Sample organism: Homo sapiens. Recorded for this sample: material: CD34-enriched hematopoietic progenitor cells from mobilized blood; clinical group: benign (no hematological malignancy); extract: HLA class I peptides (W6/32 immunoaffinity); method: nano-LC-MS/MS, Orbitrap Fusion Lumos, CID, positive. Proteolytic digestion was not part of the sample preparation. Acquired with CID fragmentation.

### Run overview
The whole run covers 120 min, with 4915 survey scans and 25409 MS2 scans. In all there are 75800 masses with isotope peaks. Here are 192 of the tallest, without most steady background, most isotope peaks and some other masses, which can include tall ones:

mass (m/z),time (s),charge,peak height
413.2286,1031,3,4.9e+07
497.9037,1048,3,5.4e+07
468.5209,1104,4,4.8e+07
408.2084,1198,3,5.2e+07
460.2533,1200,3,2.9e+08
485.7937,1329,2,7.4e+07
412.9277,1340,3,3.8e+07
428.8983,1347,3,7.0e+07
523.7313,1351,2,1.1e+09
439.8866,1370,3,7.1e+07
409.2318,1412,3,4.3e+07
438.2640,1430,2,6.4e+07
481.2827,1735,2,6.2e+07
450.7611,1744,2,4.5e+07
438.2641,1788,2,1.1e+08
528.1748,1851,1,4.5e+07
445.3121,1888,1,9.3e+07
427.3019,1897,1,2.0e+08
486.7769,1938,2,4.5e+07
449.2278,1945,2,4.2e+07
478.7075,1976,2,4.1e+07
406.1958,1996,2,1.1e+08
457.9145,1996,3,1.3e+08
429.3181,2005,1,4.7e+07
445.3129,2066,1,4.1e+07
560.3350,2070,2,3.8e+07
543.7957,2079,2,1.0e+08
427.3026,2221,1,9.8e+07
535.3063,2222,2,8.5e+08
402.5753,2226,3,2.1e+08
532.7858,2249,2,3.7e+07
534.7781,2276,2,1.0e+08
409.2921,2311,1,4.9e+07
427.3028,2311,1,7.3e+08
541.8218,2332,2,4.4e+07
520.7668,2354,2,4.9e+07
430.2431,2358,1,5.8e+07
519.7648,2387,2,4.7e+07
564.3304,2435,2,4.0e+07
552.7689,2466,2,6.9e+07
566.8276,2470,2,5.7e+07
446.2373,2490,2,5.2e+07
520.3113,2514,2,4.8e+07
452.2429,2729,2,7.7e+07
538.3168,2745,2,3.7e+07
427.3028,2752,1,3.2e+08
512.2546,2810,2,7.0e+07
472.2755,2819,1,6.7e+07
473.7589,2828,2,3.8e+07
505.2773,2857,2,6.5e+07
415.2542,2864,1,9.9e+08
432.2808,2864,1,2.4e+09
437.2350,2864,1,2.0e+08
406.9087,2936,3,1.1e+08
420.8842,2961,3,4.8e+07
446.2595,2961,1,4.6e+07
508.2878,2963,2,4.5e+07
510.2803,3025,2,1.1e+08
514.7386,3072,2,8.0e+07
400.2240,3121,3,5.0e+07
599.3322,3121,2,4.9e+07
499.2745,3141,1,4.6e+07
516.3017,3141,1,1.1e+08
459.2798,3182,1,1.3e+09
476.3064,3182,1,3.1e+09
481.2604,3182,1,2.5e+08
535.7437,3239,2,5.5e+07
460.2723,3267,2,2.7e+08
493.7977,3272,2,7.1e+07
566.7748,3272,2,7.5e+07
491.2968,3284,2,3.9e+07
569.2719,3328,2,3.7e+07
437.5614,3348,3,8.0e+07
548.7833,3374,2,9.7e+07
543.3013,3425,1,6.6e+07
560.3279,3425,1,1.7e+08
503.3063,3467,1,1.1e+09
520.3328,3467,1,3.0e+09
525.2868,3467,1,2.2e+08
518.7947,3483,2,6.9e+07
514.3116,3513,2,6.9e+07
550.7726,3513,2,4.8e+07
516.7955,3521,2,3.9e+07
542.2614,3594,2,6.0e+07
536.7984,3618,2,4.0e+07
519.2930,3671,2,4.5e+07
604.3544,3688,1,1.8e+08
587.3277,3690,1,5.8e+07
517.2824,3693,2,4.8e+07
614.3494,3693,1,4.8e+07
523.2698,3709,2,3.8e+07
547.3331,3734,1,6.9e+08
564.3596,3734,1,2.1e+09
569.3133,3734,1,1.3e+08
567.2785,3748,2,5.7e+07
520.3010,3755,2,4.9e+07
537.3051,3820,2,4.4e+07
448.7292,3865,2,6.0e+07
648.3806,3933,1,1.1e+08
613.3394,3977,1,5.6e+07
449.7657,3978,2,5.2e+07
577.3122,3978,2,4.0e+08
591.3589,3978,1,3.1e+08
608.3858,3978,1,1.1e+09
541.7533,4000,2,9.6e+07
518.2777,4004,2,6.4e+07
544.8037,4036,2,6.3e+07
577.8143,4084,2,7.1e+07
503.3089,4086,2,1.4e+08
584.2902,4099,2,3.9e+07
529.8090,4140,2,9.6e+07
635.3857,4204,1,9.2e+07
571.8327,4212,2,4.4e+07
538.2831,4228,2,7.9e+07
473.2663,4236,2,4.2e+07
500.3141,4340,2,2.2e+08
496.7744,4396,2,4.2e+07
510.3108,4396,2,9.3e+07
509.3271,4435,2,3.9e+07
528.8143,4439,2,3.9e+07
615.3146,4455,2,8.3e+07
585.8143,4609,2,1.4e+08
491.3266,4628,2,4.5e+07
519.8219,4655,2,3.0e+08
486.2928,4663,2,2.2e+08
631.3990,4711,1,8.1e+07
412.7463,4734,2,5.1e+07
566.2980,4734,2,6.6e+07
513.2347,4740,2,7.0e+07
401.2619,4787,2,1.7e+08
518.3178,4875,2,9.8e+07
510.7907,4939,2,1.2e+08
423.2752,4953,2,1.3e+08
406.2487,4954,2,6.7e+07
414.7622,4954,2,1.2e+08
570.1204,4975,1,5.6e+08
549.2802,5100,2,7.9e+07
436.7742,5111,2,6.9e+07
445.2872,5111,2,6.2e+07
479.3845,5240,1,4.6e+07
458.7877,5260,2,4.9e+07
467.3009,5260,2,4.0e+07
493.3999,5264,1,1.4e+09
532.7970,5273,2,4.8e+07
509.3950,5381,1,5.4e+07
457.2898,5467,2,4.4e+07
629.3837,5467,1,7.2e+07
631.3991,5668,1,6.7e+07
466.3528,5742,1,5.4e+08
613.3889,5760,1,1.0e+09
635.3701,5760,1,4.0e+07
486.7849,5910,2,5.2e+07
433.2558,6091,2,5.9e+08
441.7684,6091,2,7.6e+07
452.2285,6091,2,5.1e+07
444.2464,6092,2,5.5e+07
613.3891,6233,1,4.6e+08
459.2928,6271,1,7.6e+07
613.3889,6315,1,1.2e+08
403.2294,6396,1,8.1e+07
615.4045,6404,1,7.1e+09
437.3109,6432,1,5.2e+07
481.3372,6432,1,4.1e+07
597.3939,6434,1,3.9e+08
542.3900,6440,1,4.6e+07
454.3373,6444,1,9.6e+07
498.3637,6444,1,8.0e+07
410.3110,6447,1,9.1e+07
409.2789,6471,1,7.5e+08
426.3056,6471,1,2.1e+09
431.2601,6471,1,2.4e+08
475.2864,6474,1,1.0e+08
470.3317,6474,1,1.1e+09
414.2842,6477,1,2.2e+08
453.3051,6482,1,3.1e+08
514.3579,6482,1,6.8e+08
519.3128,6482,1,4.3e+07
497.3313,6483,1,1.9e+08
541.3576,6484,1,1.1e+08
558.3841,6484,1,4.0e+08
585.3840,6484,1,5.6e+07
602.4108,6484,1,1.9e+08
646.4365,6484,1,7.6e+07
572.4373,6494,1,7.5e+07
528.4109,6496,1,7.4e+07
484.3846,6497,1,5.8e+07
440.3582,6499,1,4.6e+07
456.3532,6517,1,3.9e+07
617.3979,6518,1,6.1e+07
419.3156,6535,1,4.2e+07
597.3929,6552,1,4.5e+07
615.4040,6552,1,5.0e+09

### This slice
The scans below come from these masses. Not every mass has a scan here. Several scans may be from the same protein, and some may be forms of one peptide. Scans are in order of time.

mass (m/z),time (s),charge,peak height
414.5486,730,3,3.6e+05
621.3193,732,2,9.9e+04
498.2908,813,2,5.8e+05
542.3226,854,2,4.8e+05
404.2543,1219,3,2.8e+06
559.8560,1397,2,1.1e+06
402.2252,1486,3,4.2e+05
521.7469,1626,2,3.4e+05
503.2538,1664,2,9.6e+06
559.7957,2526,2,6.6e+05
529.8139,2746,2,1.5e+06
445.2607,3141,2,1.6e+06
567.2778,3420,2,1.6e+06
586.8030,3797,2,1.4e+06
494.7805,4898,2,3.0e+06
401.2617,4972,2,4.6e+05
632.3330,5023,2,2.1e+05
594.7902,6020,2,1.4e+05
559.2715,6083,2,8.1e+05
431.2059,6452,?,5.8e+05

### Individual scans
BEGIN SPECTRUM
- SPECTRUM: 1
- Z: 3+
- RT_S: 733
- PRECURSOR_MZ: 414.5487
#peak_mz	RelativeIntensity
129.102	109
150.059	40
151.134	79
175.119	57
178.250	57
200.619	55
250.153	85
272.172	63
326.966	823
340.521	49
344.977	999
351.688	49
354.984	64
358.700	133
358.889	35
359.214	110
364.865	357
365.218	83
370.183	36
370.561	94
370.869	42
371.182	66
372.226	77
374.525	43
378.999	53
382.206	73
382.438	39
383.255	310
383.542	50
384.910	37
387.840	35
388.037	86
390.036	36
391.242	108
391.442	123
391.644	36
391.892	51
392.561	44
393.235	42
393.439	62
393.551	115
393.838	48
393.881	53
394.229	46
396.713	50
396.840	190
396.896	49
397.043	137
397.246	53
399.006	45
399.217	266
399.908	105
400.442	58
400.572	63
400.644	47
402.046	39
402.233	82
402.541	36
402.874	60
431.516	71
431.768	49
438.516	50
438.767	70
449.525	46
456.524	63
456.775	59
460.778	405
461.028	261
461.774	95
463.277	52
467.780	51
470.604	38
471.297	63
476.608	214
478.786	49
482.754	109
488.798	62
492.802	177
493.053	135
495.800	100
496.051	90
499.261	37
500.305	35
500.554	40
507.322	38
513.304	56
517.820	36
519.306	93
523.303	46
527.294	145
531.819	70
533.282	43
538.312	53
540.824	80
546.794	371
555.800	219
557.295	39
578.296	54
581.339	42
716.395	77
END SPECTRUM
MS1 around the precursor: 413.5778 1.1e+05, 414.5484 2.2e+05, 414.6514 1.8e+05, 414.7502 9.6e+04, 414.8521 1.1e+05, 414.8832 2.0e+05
Identified fragments: y1 +M 150.059, b4 578.296, b6²⁺ +GK 382.206, b10²⁺ 546.794
Suggested sequence: HRFHGKGSGKM
Estimated confidence: fairly high, 85%
Protein: U4/U6.U5 tri-snRNP-associated protein 1 (SART1, O43290)

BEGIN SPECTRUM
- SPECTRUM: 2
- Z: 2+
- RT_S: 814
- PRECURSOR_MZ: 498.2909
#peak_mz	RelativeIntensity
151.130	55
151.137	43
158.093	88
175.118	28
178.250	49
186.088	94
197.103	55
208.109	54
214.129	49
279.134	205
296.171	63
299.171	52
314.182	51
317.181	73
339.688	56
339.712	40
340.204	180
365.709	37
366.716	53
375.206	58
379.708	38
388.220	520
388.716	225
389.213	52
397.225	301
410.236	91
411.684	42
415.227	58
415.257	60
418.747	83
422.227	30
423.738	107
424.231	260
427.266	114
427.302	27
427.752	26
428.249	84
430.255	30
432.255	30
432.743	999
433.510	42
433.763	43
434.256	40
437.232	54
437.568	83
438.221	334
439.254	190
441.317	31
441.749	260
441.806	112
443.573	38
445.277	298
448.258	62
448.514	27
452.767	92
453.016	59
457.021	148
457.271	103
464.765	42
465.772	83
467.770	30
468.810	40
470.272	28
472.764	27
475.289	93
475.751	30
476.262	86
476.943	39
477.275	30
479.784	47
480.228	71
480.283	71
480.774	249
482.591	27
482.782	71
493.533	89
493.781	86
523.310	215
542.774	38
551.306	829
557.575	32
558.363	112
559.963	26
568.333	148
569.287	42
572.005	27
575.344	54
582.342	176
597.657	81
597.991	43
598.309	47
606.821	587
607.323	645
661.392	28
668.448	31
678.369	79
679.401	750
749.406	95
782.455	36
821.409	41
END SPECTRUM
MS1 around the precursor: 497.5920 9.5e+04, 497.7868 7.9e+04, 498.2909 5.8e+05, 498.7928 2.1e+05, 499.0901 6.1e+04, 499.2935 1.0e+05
Identified fragments: y3 +NAL 317.181, y4 +K 445.277, y5 +I 558.363, y7 +SH 782.455, b2 +GR 214.129, b4 +SH 438.221, b5 +I 551.306, b6 +K 679.401, b6²⁺ 340.204, b7²⁺ +N 397.225, b8²⁺ +A 432.743, y3-H2O 299.171, y4-H2O 427.266, y4-NH3 428.249, b2-NH3 197.103, b6-H2O 661.392, b7-H2O²⁺ 388.220, b7-NH3²⁺ 388.716, b8-H2O²⁺ 423.738, b8-NH3²⁺ 424.231, a5 523.310, internal-NA-CO 158.093, internal-NA 186.088, internal-KNA 314.182
Suggested sequence: GRSHIKNAL
Estimated confidence: high, 99%
Protein: 55 kDa erythrocyte membrane protein (MPP1, Q00013)

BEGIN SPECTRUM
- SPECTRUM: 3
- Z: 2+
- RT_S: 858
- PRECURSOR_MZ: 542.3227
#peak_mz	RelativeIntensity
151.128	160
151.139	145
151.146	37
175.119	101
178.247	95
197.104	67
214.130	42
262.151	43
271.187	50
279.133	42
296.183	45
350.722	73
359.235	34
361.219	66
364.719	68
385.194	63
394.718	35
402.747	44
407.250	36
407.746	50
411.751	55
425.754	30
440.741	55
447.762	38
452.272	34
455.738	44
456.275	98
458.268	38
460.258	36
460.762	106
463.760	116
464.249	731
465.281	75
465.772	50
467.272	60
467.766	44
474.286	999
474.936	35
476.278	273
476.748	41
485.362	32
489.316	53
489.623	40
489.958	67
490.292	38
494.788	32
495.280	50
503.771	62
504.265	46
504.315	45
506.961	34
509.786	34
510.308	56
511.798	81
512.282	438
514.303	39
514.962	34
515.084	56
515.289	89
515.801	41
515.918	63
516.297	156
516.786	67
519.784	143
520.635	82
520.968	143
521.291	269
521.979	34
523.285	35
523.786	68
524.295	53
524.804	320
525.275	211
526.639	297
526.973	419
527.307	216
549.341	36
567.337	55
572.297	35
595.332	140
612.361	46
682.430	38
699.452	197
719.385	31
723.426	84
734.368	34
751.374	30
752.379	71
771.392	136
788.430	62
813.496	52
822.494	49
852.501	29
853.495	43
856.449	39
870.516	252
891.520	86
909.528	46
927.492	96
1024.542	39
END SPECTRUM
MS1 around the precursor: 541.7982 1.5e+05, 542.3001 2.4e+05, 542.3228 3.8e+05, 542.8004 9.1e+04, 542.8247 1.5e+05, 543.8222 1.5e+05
Identified fragments: y1 +R 175.119, y2 +S 262.151, y3 +V 361.219, y4 +K 489.316, y6 +PI 699.452, y7 +N 813.496, y7²⁺ 407.250, y8 +G 870.516, b2 +GR 214.130, b4 +GN 385.194, b6 +PI 595.332, b7 +K 723.426, b8 +V 822.494, b8²⁺ 411.751, b9 +S 909.528, y6-NH3 682.430, y8-H2O 852.501, y8-NH3 853.495, b2-NH3 197.104, b8-H2O²⁺ 402.747, b9-H2O 891.520, a6 567.337
Suggested sequence: GRGNPIKVSR
Estimated confidence: high, 99%
Protein: Coagulation factor XIII A chain (F13A1, P00488)

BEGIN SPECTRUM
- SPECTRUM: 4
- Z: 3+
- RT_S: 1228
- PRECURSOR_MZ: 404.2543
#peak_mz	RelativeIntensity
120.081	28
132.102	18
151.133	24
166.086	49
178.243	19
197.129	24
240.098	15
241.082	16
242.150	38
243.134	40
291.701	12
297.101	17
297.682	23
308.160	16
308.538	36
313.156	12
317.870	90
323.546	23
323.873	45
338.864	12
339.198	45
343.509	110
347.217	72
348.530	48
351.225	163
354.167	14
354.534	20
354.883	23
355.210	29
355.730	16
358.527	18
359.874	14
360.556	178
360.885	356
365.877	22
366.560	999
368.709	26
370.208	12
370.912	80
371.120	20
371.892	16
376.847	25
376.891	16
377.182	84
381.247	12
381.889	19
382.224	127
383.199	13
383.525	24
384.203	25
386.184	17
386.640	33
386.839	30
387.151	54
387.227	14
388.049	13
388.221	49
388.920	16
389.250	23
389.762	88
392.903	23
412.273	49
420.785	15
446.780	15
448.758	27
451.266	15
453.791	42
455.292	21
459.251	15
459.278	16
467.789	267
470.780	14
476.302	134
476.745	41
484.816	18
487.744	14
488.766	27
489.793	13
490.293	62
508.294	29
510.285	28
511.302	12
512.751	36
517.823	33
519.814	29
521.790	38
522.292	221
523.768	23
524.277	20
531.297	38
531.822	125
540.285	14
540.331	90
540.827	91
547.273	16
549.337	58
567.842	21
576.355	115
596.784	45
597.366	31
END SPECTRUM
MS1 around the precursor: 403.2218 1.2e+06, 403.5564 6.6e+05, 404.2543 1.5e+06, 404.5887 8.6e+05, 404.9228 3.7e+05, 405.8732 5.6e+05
Identified fragments: y1 +L 132.102, y3 +QQ 388.221, b4²⁺ 291.701, b5²⁺ +Q 355.730, b6²⁺ +L 412.273, b7²⁺ +Q 476.302, b8²⁺ +Q 540.331, y2-H2O 242.150, y2-NH3 243.134, y3-H2O 370.208, b5-NH3²⁺ 347.217, b7-NH3²⁺ 467.789, b8-NH3²⁺ 531.822, b8²⁺ isotope 540.827
Suggested sequence: RRLRQLQQL
Estimated confidence: high, 98%
Protein: U4/U6.U5 tri-snRNP-associated protein 1 (SART1, O43290)

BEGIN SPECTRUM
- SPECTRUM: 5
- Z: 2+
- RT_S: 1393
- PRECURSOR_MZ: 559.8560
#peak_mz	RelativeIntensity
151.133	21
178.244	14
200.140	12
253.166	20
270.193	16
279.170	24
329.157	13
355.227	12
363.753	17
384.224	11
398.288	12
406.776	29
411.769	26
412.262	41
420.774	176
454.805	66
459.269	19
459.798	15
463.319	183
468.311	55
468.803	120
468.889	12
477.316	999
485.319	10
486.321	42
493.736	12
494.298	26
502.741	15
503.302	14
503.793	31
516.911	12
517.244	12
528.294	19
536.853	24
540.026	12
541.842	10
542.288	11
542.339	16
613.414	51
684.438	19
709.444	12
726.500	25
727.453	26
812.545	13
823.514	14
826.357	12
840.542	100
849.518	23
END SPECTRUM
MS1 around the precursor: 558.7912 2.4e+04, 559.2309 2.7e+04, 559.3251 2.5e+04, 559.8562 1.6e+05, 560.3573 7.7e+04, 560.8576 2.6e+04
Identified fragments: y2 +LF 279.170, y7 849.518, b2 +IR 270.193, b3 +K 398.288, b4 +S 485.319, b5 +K 613.414, b6 +N 727.453, b7 +I 840.542, b7²⁺ 420.774, b8²⁺ +L 477.316, b2-NH3 253.166, b6-H2O 709.444, b6-H2O²⁺ 355.227, b7-NH3 823.514, b7-H2O²⁺ 411.769, b7-NH3²⁺ 412.262, b8-H2O²⁺ 468.311, b8-NH3²⁺ 468.803, a7 812.545
Suggested sequence: IRKSKNILF
Estimated confidence: high, 99%
Protein: Nascent polypeptide-associated complex subunit alpha (NACA, Q13765) (or a close relative)

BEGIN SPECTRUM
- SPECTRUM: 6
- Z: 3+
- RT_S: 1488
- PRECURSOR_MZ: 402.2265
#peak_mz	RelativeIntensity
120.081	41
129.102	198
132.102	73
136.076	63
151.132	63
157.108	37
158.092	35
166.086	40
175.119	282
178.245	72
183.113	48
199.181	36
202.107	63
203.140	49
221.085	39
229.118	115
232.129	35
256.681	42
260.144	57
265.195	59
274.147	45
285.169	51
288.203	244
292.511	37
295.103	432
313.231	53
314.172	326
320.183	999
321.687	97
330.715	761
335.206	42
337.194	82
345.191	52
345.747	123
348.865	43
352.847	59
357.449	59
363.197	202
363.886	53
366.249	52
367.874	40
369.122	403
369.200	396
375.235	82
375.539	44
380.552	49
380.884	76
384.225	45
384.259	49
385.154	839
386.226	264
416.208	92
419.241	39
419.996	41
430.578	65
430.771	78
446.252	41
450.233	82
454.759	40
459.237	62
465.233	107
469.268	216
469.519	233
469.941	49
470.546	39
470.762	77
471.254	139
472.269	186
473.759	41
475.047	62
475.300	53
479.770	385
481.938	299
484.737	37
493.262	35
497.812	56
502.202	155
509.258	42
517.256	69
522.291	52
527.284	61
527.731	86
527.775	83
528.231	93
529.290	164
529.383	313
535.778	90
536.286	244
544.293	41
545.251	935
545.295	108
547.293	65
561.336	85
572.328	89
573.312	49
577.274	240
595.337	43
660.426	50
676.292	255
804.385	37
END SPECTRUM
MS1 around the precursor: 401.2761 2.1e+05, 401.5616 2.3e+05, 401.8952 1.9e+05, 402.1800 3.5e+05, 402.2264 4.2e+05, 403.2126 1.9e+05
Identified fragments: y1 +R 175.119, y2 +L 288.203, y4 +KI 529.383, y4²⁺ 265.195, y5 +M 660.426, y5²⁺ 330.715, b2 +RQ 285.169, b3 +M 416.208, b4 +E 545.251, b5 +M 676.292, b6 +K 804.385, b7²⁺ +I 459.237, y1-H2O 157.108, y1-NH3 158.092, y3-NH3 384.259, y4-NH3²⁺ 256.681, b7-H2O²⁺ 450.233, a4 517.256
Suggested sequence: RQMEMKILR
Estimated confidence: high, 99%
Protein: G2/mitotic-specific cyclin-B1 (CCNB1, P14635)

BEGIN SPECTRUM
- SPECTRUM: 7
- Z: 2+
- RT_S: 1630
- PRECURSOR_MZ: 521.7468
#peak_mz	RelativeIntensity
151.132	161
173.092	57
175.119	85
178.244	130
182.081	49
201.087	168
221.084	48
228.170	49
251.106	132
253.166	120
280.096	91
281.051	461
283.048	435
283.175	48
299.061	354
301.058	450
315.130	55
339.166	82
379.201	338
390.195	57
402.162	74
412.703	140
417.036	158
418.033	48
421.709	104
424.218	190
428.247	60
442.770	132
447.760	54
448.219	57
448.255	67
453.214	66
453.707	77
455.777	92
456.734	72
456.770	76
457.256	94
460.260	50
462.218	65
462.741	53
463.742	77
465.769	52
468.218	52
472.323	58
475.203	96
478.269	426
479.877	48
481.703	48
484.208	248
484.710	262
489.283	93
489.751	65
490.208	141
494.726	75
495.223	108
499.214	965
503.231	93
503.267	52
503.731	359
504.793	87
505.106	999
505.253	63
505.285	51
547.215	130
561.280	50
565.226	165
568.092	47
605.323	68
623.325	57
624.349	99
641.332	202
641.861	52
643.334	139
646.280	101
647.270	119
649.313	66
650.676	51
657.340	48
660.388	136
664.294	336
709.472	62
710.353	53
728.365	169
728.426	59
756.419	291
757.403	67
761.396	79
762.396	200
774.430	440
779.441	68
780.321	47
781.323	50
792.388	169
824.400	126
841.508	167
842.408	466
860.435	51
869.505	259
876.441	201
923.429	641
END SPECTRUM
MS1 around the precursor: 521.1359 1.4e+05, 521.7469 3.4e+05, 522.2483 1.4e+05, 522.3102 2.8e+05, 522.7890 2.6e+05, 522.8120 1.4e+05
Identified fragments: y2 +MT 251.106, y3 +K 379.201, y4 +V 478.269, y5 +Y 641.332, y6 +S 728.365, y7 +N 842.408, y7²⁺ 421.709, b2 +AE 201.087, b3 +N 315.130, b4 +S 402.162, b5 +Y 565.226, b6 +V 664.294, b7 +K 792.388, b8 +M 923.429, b8²⁺ 462.218, y4-H2O 460.260, y5-H2O 623.325, y6-H2O 710.353, y7-H2O 824.400, y7-H2O²⁺ 412.703, b5-H2O 547.215, b6-H2O 646.280, b6-NH3 647.270, b8-H2O²⁺ 453.214, b8-NH3²⁺ 453.707, a2 173.092
Suggested sequence: AENSYVKMT
Estimated confidence: high, 99%
Protein: AP-3 complex subunit delta-1 (AP3D1, O14617)

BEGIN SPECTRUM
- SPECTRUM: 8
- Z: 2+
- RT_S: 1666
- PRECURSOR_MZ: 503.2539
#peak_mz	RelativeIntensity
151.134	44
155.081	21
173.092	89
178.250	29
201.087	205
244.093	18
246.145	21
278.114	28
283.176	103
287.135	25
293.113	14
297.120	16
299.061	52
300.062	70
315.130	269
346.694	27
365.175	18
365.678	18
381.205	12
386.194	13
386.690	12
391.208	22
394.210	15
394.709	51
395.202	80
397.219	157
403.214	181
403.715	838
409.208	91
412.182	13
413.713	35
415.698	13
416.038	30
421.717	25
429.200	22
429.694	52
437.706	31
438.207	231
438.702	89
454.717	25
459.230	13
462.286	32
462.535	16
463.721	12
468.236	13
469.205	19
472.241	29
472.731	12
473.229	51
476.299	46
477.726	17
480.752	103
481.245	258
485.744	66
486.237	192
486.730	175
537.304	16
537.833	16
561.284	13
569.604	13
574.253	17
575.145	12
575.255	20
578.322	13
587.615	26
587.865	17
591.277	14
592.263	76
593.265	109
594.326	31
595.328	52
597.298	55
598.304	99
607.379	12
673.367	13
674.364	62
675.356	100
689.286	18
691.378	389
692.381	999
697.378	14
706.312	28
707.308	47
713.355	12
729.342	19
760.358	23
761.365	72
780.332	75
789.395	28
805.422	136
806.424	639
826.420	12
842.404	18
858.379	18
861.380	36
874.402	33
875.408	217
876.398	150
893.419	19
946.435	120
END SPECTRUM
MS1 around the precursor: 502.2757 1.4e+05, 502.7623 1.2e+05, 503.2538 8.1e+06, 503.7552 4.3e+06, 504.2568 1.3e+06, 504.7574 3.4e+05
Identified fragments: y2 +NI 246.145, y3 +Y 409.208, y4 +K 537.304, y5 +G 594.326, y6 +P 691.378, y7 +N 805.422, y7²⁺ 403.214, b2 +AE 201.087, b3 +N 315.130, b4 +P 412.182, b5 +G 469.205, b6 +K 597.298, b7 +Y 760.358, b8 +N 874.402, b8²⁺ 437.706, b3-H2O 297.120, a2 173.092, a3 287.135, internal-PGK 283.176, internal-NPGK 397.219
Suggested sequence: AENPGKYNI
Estimated confidence: high, 99%
Protein: Heterogeneous nuclear ribonucleoprotein U (HNRNPU, Q00839)

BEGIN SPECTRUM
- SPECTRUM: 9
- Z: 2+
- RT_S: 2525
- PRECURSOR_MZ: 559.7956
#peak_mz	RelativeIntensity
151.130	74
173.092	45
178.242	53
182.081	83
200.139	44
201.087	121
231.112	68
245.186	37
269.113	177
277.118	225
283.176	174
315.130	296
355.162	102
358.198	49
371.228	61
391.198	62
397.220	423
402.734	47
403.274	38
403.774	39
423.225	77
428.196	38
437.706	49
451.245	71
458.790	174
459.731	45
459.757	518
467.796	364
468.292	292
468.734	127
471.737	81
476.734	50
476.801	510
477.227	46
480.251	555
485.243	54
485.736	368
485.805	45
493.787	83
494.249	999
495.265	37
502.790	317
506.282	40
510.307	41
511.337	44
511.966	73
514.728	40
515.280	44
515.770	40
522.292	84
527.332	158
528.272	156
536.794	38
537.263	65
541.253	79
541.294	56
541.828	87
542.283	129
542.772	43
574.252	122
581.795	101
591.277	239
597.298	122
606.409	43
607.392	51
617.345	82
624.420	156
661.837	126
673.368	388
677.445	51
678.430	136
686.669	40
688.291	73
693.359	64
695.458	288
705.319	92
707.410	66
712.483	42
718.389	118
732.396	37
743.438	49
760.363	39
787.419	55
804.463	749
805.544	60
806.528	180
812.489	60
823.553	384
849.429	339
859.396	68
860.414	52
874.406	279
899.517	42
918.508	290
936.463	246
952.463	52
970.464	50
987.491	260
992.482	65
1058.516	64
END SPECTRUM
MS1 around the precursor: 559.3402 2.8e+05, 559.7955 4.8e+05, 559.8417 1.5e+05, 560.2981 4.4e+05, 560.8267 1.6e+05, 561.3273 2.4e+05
Relative to scan 8, the neutral mass is about 113.08 Da heavier. The peaks in common include that scan's b2, b3, b6, b7, b8 and b8²⁺. Shifted by that mass, divided by the ion's charge: that scan's y3 to 522.292 (y4 here), y5 to 707.410 (y6 here), y6 to 804.463 (y7 here), y7 to 918.508 (y8 here), y7²⁺ to 459.757 (y8²⁺ here).
Identified fragments: y2 +IL 245.186, y4 +YN 522.292, y6 +GK 707.410, y7 +P 804.463, y7²⁺ 402.734, y8 +N 918.508, y8²⁺ 459.757, b2 +AE 201.087, b3 +N 315.130, b6 +PGK 597.298, b7 +Y 760.363, b8 +N 874.406, b8²⁺ 437.706, b9 +I 987.491, b9²⁺ 494.249, y8-NH3²⁺ 451.245, b9-NH3 970.464, b9-H2O²⁺ 485.243, b9-NH3²⁺ 485.736, a2 173.092, internal-PGK 283.176, internal-YNI 391.198, internal-NPGK 397.220, internal-PGKYNI 673.368
Suggested sequence: AENPGKYNIL
Estimated confidence: high, 99%
Protein: Heterogeneous nuclear ribonucleoprotein U (HNRNPU, Q00839)
Likely interfering peptide: VRTPYTMSY [z=2] - y1 182.081, y2 269.113, b5 617.345, b6 718.389, b7 849.429, b8 936.463

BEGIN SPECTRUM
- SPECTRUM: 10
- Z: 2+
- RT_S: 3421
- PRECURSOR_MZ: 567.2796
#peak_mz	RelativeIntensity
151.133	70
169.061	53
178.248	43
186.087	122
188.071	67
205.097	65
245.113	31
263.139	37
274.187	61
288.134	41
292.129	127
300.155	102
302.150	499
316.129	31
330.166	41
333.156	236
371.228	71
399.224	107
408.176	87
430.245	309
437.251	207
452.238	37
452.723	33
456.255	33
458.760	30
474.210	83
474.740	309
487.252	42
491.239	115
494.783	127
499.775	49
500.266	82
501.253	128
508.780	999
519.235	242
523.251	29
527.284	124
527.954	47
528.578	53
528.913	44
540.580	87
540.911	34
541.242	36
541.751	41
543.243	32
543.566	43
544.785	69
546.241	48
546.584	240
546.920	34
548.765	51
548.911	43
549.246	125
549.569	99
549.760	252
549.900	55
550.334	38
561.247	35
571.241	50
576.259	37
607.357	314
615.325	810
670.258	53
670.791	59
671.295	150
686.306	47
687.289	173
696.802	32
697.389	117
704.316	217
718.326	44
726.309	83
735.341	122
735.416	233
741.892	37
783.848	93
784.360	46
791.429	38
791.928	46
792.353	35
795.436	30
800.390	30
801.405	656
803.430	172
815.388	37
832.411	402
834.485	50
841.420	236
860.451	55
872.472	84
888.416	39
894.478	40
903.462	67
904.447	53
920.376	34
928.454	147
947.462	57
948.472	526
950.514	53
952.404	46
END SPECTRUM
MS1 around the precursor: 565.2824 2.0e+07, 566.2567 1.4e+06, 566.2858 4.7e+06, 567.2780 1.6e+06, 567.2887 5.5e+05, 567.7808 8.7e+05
Identified fragments: y1 +W 205.097, y2 +P 302.150, y3 +K 430.245, y5 +GQ 615.325, y6 +W 801.405, y7 +F 948.472, y7²⁺ 474.740, b2 +GQ 186.087, b3 +F 333.156, b4 +W 519.235, b5 +G 576.259, b6 +Q 704.316, b7 +K 832.411, b2-NH3 169.061, b3-NH3 316.129, b6-H2O 686.306, b6-NH3 687.289, b7-NH3 815.388, a4 491.239
Suggested sequence: GQFWGQKPW
Estimated confidence: high, 99%
Protein: Heterogeneous nuclear ribonucleoprotein U (HNRNPU, Q00839)
Likely interfering peptide: ALDVQGIYRV [z=2] - y2 274.187, b3 300.155, b4 399.224, y3 437.251, b5 527.284, y4 550.334, y5 607.357, b7 697.389, y6 735.416, y7 834.485, b8 860.451

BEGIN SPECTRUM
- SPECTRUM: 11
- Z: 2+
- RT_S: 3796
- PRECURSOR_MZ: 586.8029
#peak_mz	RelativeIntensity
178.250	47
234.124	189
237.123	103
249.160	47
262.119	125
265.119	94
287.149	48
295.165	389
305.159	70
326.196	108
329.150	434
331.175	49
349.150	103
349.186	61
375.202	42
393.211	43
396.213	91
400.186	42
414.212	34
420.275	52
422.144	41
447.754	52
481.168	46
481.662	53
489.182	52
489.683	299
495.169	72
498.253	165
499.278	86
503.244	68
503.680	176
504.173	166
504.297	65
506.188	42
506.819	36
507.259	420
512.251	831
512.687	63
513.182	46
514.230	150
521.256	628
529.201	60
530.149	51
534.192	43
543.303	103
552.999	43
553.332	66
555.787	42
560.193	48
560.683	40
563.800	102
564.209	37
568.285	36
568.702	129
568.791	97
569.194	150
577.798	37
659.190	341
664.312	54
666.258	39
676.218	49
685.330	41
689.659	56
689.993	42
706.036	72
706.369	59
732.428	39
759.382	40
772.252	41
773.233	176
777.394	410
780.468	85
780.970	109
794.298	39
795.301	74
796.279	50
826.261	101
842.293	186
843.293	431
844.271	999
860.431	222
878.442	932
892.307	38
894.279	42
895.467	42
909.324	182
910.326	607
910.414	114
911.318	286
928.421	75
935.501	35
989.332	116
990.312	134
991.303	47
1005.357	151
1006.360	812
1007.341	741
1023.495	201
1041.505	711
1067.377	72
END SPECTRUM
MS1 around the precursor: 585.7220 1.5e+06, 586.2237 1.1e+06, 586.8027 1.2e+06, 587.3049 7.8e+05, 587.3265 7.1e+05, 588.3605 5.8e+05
Identified fragments: y2 +YI 295.165, y3 +T 396.213, b3 +YLH 414.212, b5 +SY 664.312, b6 +L 777.394, b7 +T 878.442, b8 +Y 1041.505, b8²⁺ 521.256, b7-H2O 860.431, b8-H2O 1023.495, b8-H2O²⁺ 512.251, a2 249.160, p-H2O²⁺ 577.798
Suggested sequence: YLHSYLTYI
Estimated confidence: high, 99%
Protein: Signal recognition particle subunit SRP68 (SRP68, Q9UHB9)

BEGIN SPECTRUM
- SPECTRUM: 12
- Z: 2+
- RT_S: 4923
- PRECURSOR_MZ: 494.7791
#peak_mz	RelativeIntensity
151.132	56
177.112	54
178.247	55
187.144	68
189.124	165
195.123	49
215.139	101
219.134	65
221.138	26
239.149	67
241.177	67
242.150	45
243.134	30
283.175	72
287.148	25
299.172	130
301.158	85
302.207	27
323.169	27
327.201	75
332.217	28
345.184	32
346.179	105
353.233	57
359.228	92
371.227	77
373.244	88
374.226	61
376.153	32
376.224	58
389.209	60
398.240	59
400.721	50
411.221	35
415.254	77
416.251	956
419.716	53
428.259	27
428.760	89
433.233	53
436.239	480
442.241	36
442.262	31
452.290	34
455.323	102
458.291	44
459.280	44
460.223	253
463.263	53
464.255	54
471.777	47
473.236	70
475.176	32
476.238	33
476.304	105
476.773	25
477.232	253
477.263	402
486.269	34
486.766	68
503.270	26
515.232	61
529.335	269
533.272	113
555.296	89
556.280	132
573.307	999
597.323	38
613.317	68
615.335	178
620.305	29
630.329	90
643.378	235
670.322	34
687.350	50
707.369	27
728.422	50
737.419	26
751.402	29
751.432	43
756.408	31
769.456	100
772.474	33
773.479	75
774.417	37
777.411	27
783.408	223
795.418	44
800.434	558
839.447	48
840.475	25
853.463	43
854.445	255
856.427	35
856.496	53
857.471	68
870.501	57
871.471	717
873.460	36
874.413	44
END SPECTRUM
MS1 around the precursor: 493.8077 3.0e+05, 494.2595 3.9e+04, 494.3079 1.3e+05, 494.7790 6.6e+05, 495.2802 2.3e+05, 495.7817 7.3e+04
Identified fragments: y2 +AV 189.124, y3 +L 302.207, y4 +G 359.228, y5 +G 416.251, y6 +L 529.335, y7 +N 643.378, y8 +M 774.417, b2 +TL 215.139, b3 +M 346.179, b4 +N 460.223, b5 +L 573.307, b6 +G 630.329, b7 +G 687.350, b8 +L 800.434, b9 +A 871.471, b5-H2O 555.296, b5-NH3 556.280, b7-NH3 670.322, b8-NH3 783.408, b9-H2O 853.463, b9-NH3 854.445, a2 187.144, p-NH3²⁺ 486.269, internal-GLA 242.150, internal-GGLA 299.172
Suggested sequence: TLMNLGGLAV
Estimated confidence: high, 99%
Protein: Transgelin-2 (TAGLN2, P37802)
Likely interfering peptide: ALTSLELEL [z=2] - y3 374.226, y4 503.270, b6 615.335, b7 728.422

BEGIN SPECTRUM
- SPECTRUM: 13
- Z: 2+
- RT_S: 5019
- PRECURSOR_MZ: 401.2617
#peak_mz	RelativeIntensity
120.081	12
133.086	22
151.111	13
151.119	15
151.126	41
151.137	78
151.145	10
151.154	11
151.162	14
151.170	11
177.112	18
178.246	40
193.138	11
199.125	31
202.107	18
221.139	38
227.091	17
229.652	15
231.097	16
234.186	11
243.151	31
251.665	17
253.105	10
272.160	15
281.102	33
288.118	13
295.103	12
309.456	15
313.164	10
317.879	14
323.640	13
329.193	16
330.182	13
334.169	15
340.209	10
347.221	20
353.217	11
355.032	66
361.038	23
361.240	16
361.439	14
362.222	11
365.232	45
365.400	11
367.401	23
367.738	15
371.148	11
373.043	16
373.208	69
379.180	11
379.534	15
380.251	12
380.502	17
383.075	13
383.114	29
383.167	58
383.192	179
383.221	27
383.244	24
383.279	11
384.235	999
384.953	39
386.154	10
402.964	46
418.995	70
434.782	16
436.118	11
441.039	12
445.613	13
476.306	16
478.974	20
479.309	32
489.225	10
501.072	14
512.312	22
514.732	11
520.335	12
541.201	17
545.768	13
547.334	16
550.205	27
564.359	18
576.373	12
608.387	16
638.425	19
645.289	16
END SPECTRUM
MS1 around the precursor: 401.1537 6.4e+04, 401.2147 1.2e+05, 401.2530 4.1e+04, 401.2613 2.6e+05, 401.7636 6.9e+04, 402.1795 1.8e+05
Identified fragments: no assignments
Suggested sequence: not identified

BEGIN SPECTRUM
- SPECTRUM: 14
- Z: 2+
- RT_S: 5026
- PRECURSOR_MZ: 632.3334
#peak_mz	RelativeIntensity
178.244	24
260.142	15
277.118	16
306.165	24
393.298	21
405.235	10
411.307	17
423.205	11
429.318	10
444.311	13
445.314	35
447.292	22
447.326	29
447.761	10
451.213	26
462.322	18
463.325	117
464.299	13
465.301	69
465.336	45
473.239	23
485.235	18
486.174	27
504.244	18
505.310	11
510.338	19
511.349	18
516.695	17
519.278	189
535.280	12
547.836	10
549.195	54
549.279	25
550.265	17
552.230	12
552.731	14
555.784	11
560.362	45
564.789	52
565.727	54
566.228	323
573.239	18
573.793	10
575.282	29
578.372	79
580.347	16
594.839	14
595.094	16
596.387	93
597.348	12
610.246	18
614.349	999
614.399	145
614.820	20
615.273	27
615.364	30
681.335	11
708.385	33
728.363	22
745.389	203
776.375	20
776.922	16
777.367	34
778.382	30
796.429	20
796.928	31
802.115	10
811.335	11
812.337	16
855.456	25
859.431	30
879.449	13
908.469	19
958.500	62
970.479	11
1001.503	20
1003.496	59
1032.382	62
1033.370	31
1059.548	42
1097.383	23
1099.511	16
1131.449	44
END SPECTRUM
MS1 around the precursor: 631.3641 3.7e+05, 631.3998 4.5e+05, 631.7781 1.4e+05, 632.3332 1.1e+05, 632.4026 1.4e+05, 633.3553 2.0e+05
Identified fragments: y3 +TSV 306.165, y4 +V 405.235, y5 +N 519.278, y8 +EFL 908.469, b4 485.235, b6 +FL 745.389, b7 +N 859.431, b8 +V 958.500, b9 +T 1059.548, y6-H2O 614.349, b5-NH3 615.273, b6-NH3 728.363, internal-EF 277.118, internal-EFLN 504.244
Suggested sequence: NLQEFLNVTSV
Estimated confidence: high, 99%
Protein: Coagulation factor XIII A chain (F13A1, P00488)

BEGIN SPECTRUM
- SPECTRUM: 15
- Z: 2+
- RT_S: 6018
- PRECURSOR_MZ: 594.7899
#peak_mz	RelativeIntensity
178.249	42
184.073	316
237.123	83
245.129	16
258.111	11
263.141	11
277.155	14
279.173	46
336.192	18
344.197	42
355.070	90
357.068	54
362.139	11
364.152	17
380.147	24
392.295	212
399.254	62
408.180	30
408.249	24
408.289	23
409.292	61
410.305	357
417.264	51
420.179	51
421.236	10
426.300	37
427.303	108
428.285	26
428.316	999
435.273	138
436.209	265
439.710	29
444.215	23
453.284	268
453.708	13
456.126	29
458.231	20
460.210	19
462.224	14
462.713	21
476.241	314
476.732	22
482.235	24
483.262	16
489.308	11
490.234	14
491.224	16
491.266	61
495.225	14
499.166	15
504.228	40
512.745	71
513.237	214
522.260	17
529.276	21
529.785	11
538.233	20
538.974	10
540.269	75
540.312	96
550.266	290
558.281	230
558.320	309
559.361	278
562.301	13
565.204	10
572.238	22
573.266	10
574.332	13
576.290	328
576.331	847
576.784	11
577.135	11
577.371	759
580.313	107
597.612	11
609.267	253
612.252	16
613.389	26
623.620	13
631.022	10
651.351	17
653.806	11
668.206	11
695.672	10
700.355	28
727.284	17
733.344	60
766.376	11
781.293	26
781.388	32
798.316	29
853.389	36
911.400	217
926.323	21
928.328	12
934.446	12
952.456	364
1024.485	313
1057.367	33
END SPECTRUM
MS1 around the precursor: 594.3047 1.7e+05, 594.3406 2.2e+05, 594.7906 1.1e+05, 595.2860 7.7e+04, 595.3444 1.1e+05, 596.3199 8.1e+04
Identified fragments: y2 +FA 237.123, y3 +V 336.192, y4 +F 483.262, y5 +P 580.313, y6 +A 651.351, y7 +D 766.376, b4 538.233, b5 +A 609.267, b7 +PF 853.389, b8 +V 952.456, y9-NH3 1024.485, b8-H2O 934.446
Suggested sequence: FQFDAPFVFA
Estimated confidence: fairly high, 90%
Protein: Coagulation factor XIII A chain (F13A1, P00488)

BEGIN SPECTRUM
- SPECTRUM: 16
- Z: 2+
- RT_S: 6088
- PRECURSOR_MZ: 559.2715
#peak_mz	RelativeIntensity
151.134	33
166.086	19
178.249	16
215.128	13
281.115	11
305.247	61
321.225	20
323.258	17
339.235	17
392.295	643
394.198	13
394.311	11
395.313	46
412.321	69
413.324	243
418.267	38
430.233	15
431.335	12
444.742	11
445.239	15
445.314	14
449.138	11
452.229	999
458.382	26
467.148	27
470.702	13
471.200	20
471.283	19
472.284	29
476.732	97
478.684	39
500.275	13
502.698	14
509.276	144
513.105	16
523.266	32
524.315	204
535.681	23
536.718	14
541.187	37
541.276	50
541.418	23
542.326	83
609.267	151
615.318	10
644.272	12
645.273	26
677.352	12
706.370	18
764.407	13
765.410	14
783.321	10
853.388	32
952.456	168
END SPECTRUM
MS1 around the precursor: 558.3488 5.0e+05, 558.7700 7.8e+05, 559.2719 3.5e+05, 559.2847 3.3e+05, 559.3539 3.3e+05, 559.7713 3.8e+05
Relative to scan 15, this peptide measures about 71.04 Da lighter. Shared peaks include scan 15's b5, b7 and b8. Shifted by that mass: scan 15's y2 to 166.086 (y1 here), y5 to 509.276 (y4 here).
Identified fragments: y1 +F 166.086, y4 +PFV 509.276, b5 609.267, b7 +PF 853.388, b8 +V 952.456
Suggested sequence: FQFDAPFVF
Estimated confidence: fairly high, 90%
Protein: Coagulation factor XIII A chain (F13A1, P00488)

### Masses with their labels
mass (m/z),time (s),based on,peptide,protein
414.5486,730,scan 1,HRFHGKGSGKM,SART1
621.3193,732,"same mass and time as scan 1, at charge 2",HRFHGKGSGKM,SART1
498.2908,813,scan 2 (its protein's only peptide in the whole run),GRSHIKNAL,MPP1 (rests on one peptide)
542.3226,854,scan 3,GRGNPIKVSR,F13A1
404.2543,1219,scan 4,RRLRQLQQL,SART1
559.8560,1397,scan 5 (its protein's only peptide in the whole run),IRKSKNILF,NACA (or a close relative) (rests on one peptide)
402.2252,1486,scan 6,RQMEMKILR,CCNB1
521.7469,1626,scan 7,AENSYVKMT,AP3D1
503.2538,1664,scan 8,AENPGKYNI,HNRNPU
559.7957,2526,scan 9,AENPGKYNIL,HNRNPU
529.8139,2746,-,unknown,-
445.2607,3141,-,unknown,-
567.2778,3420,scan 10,GQFWGQKPW,HNRNPU
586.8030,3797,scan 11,YLHSYLTYI,SRP68
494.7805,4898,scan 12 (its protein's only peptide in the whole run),TLMNLGGLAV,TAGLN2 (rests on one peptide)
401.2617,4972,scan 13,unknown,-
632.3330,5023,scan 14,NLQEFLNVTSV,F13A1
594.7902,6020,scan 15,FQFDAPFVFA,F13A1
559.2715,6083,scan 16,FQFDAPFVF,F13A1
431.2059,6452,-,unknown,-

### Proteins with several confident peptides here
- Scans 1 and 4: 2 peptides of U4/U6.U5 tri-snRNP-associated protein 1 (SART1, O43290). These scans cover residues 507-515 and 731-741 of its 800 residues.
- Scans 3, 14, 15 and 16: 4 peptides of Coagulation factor XIII A chain (F13A1, P00488). These scans cover residues 41-51, 252-261 and 425-434 of its 732 residues.
- Scans 8, 9 and 10: 3 peptides of Heterogeneous nuclear ribonucleoprotein U (HNRNPU, Q00839). These scans cover residues 519-528 and 808-816 of its 825 residues.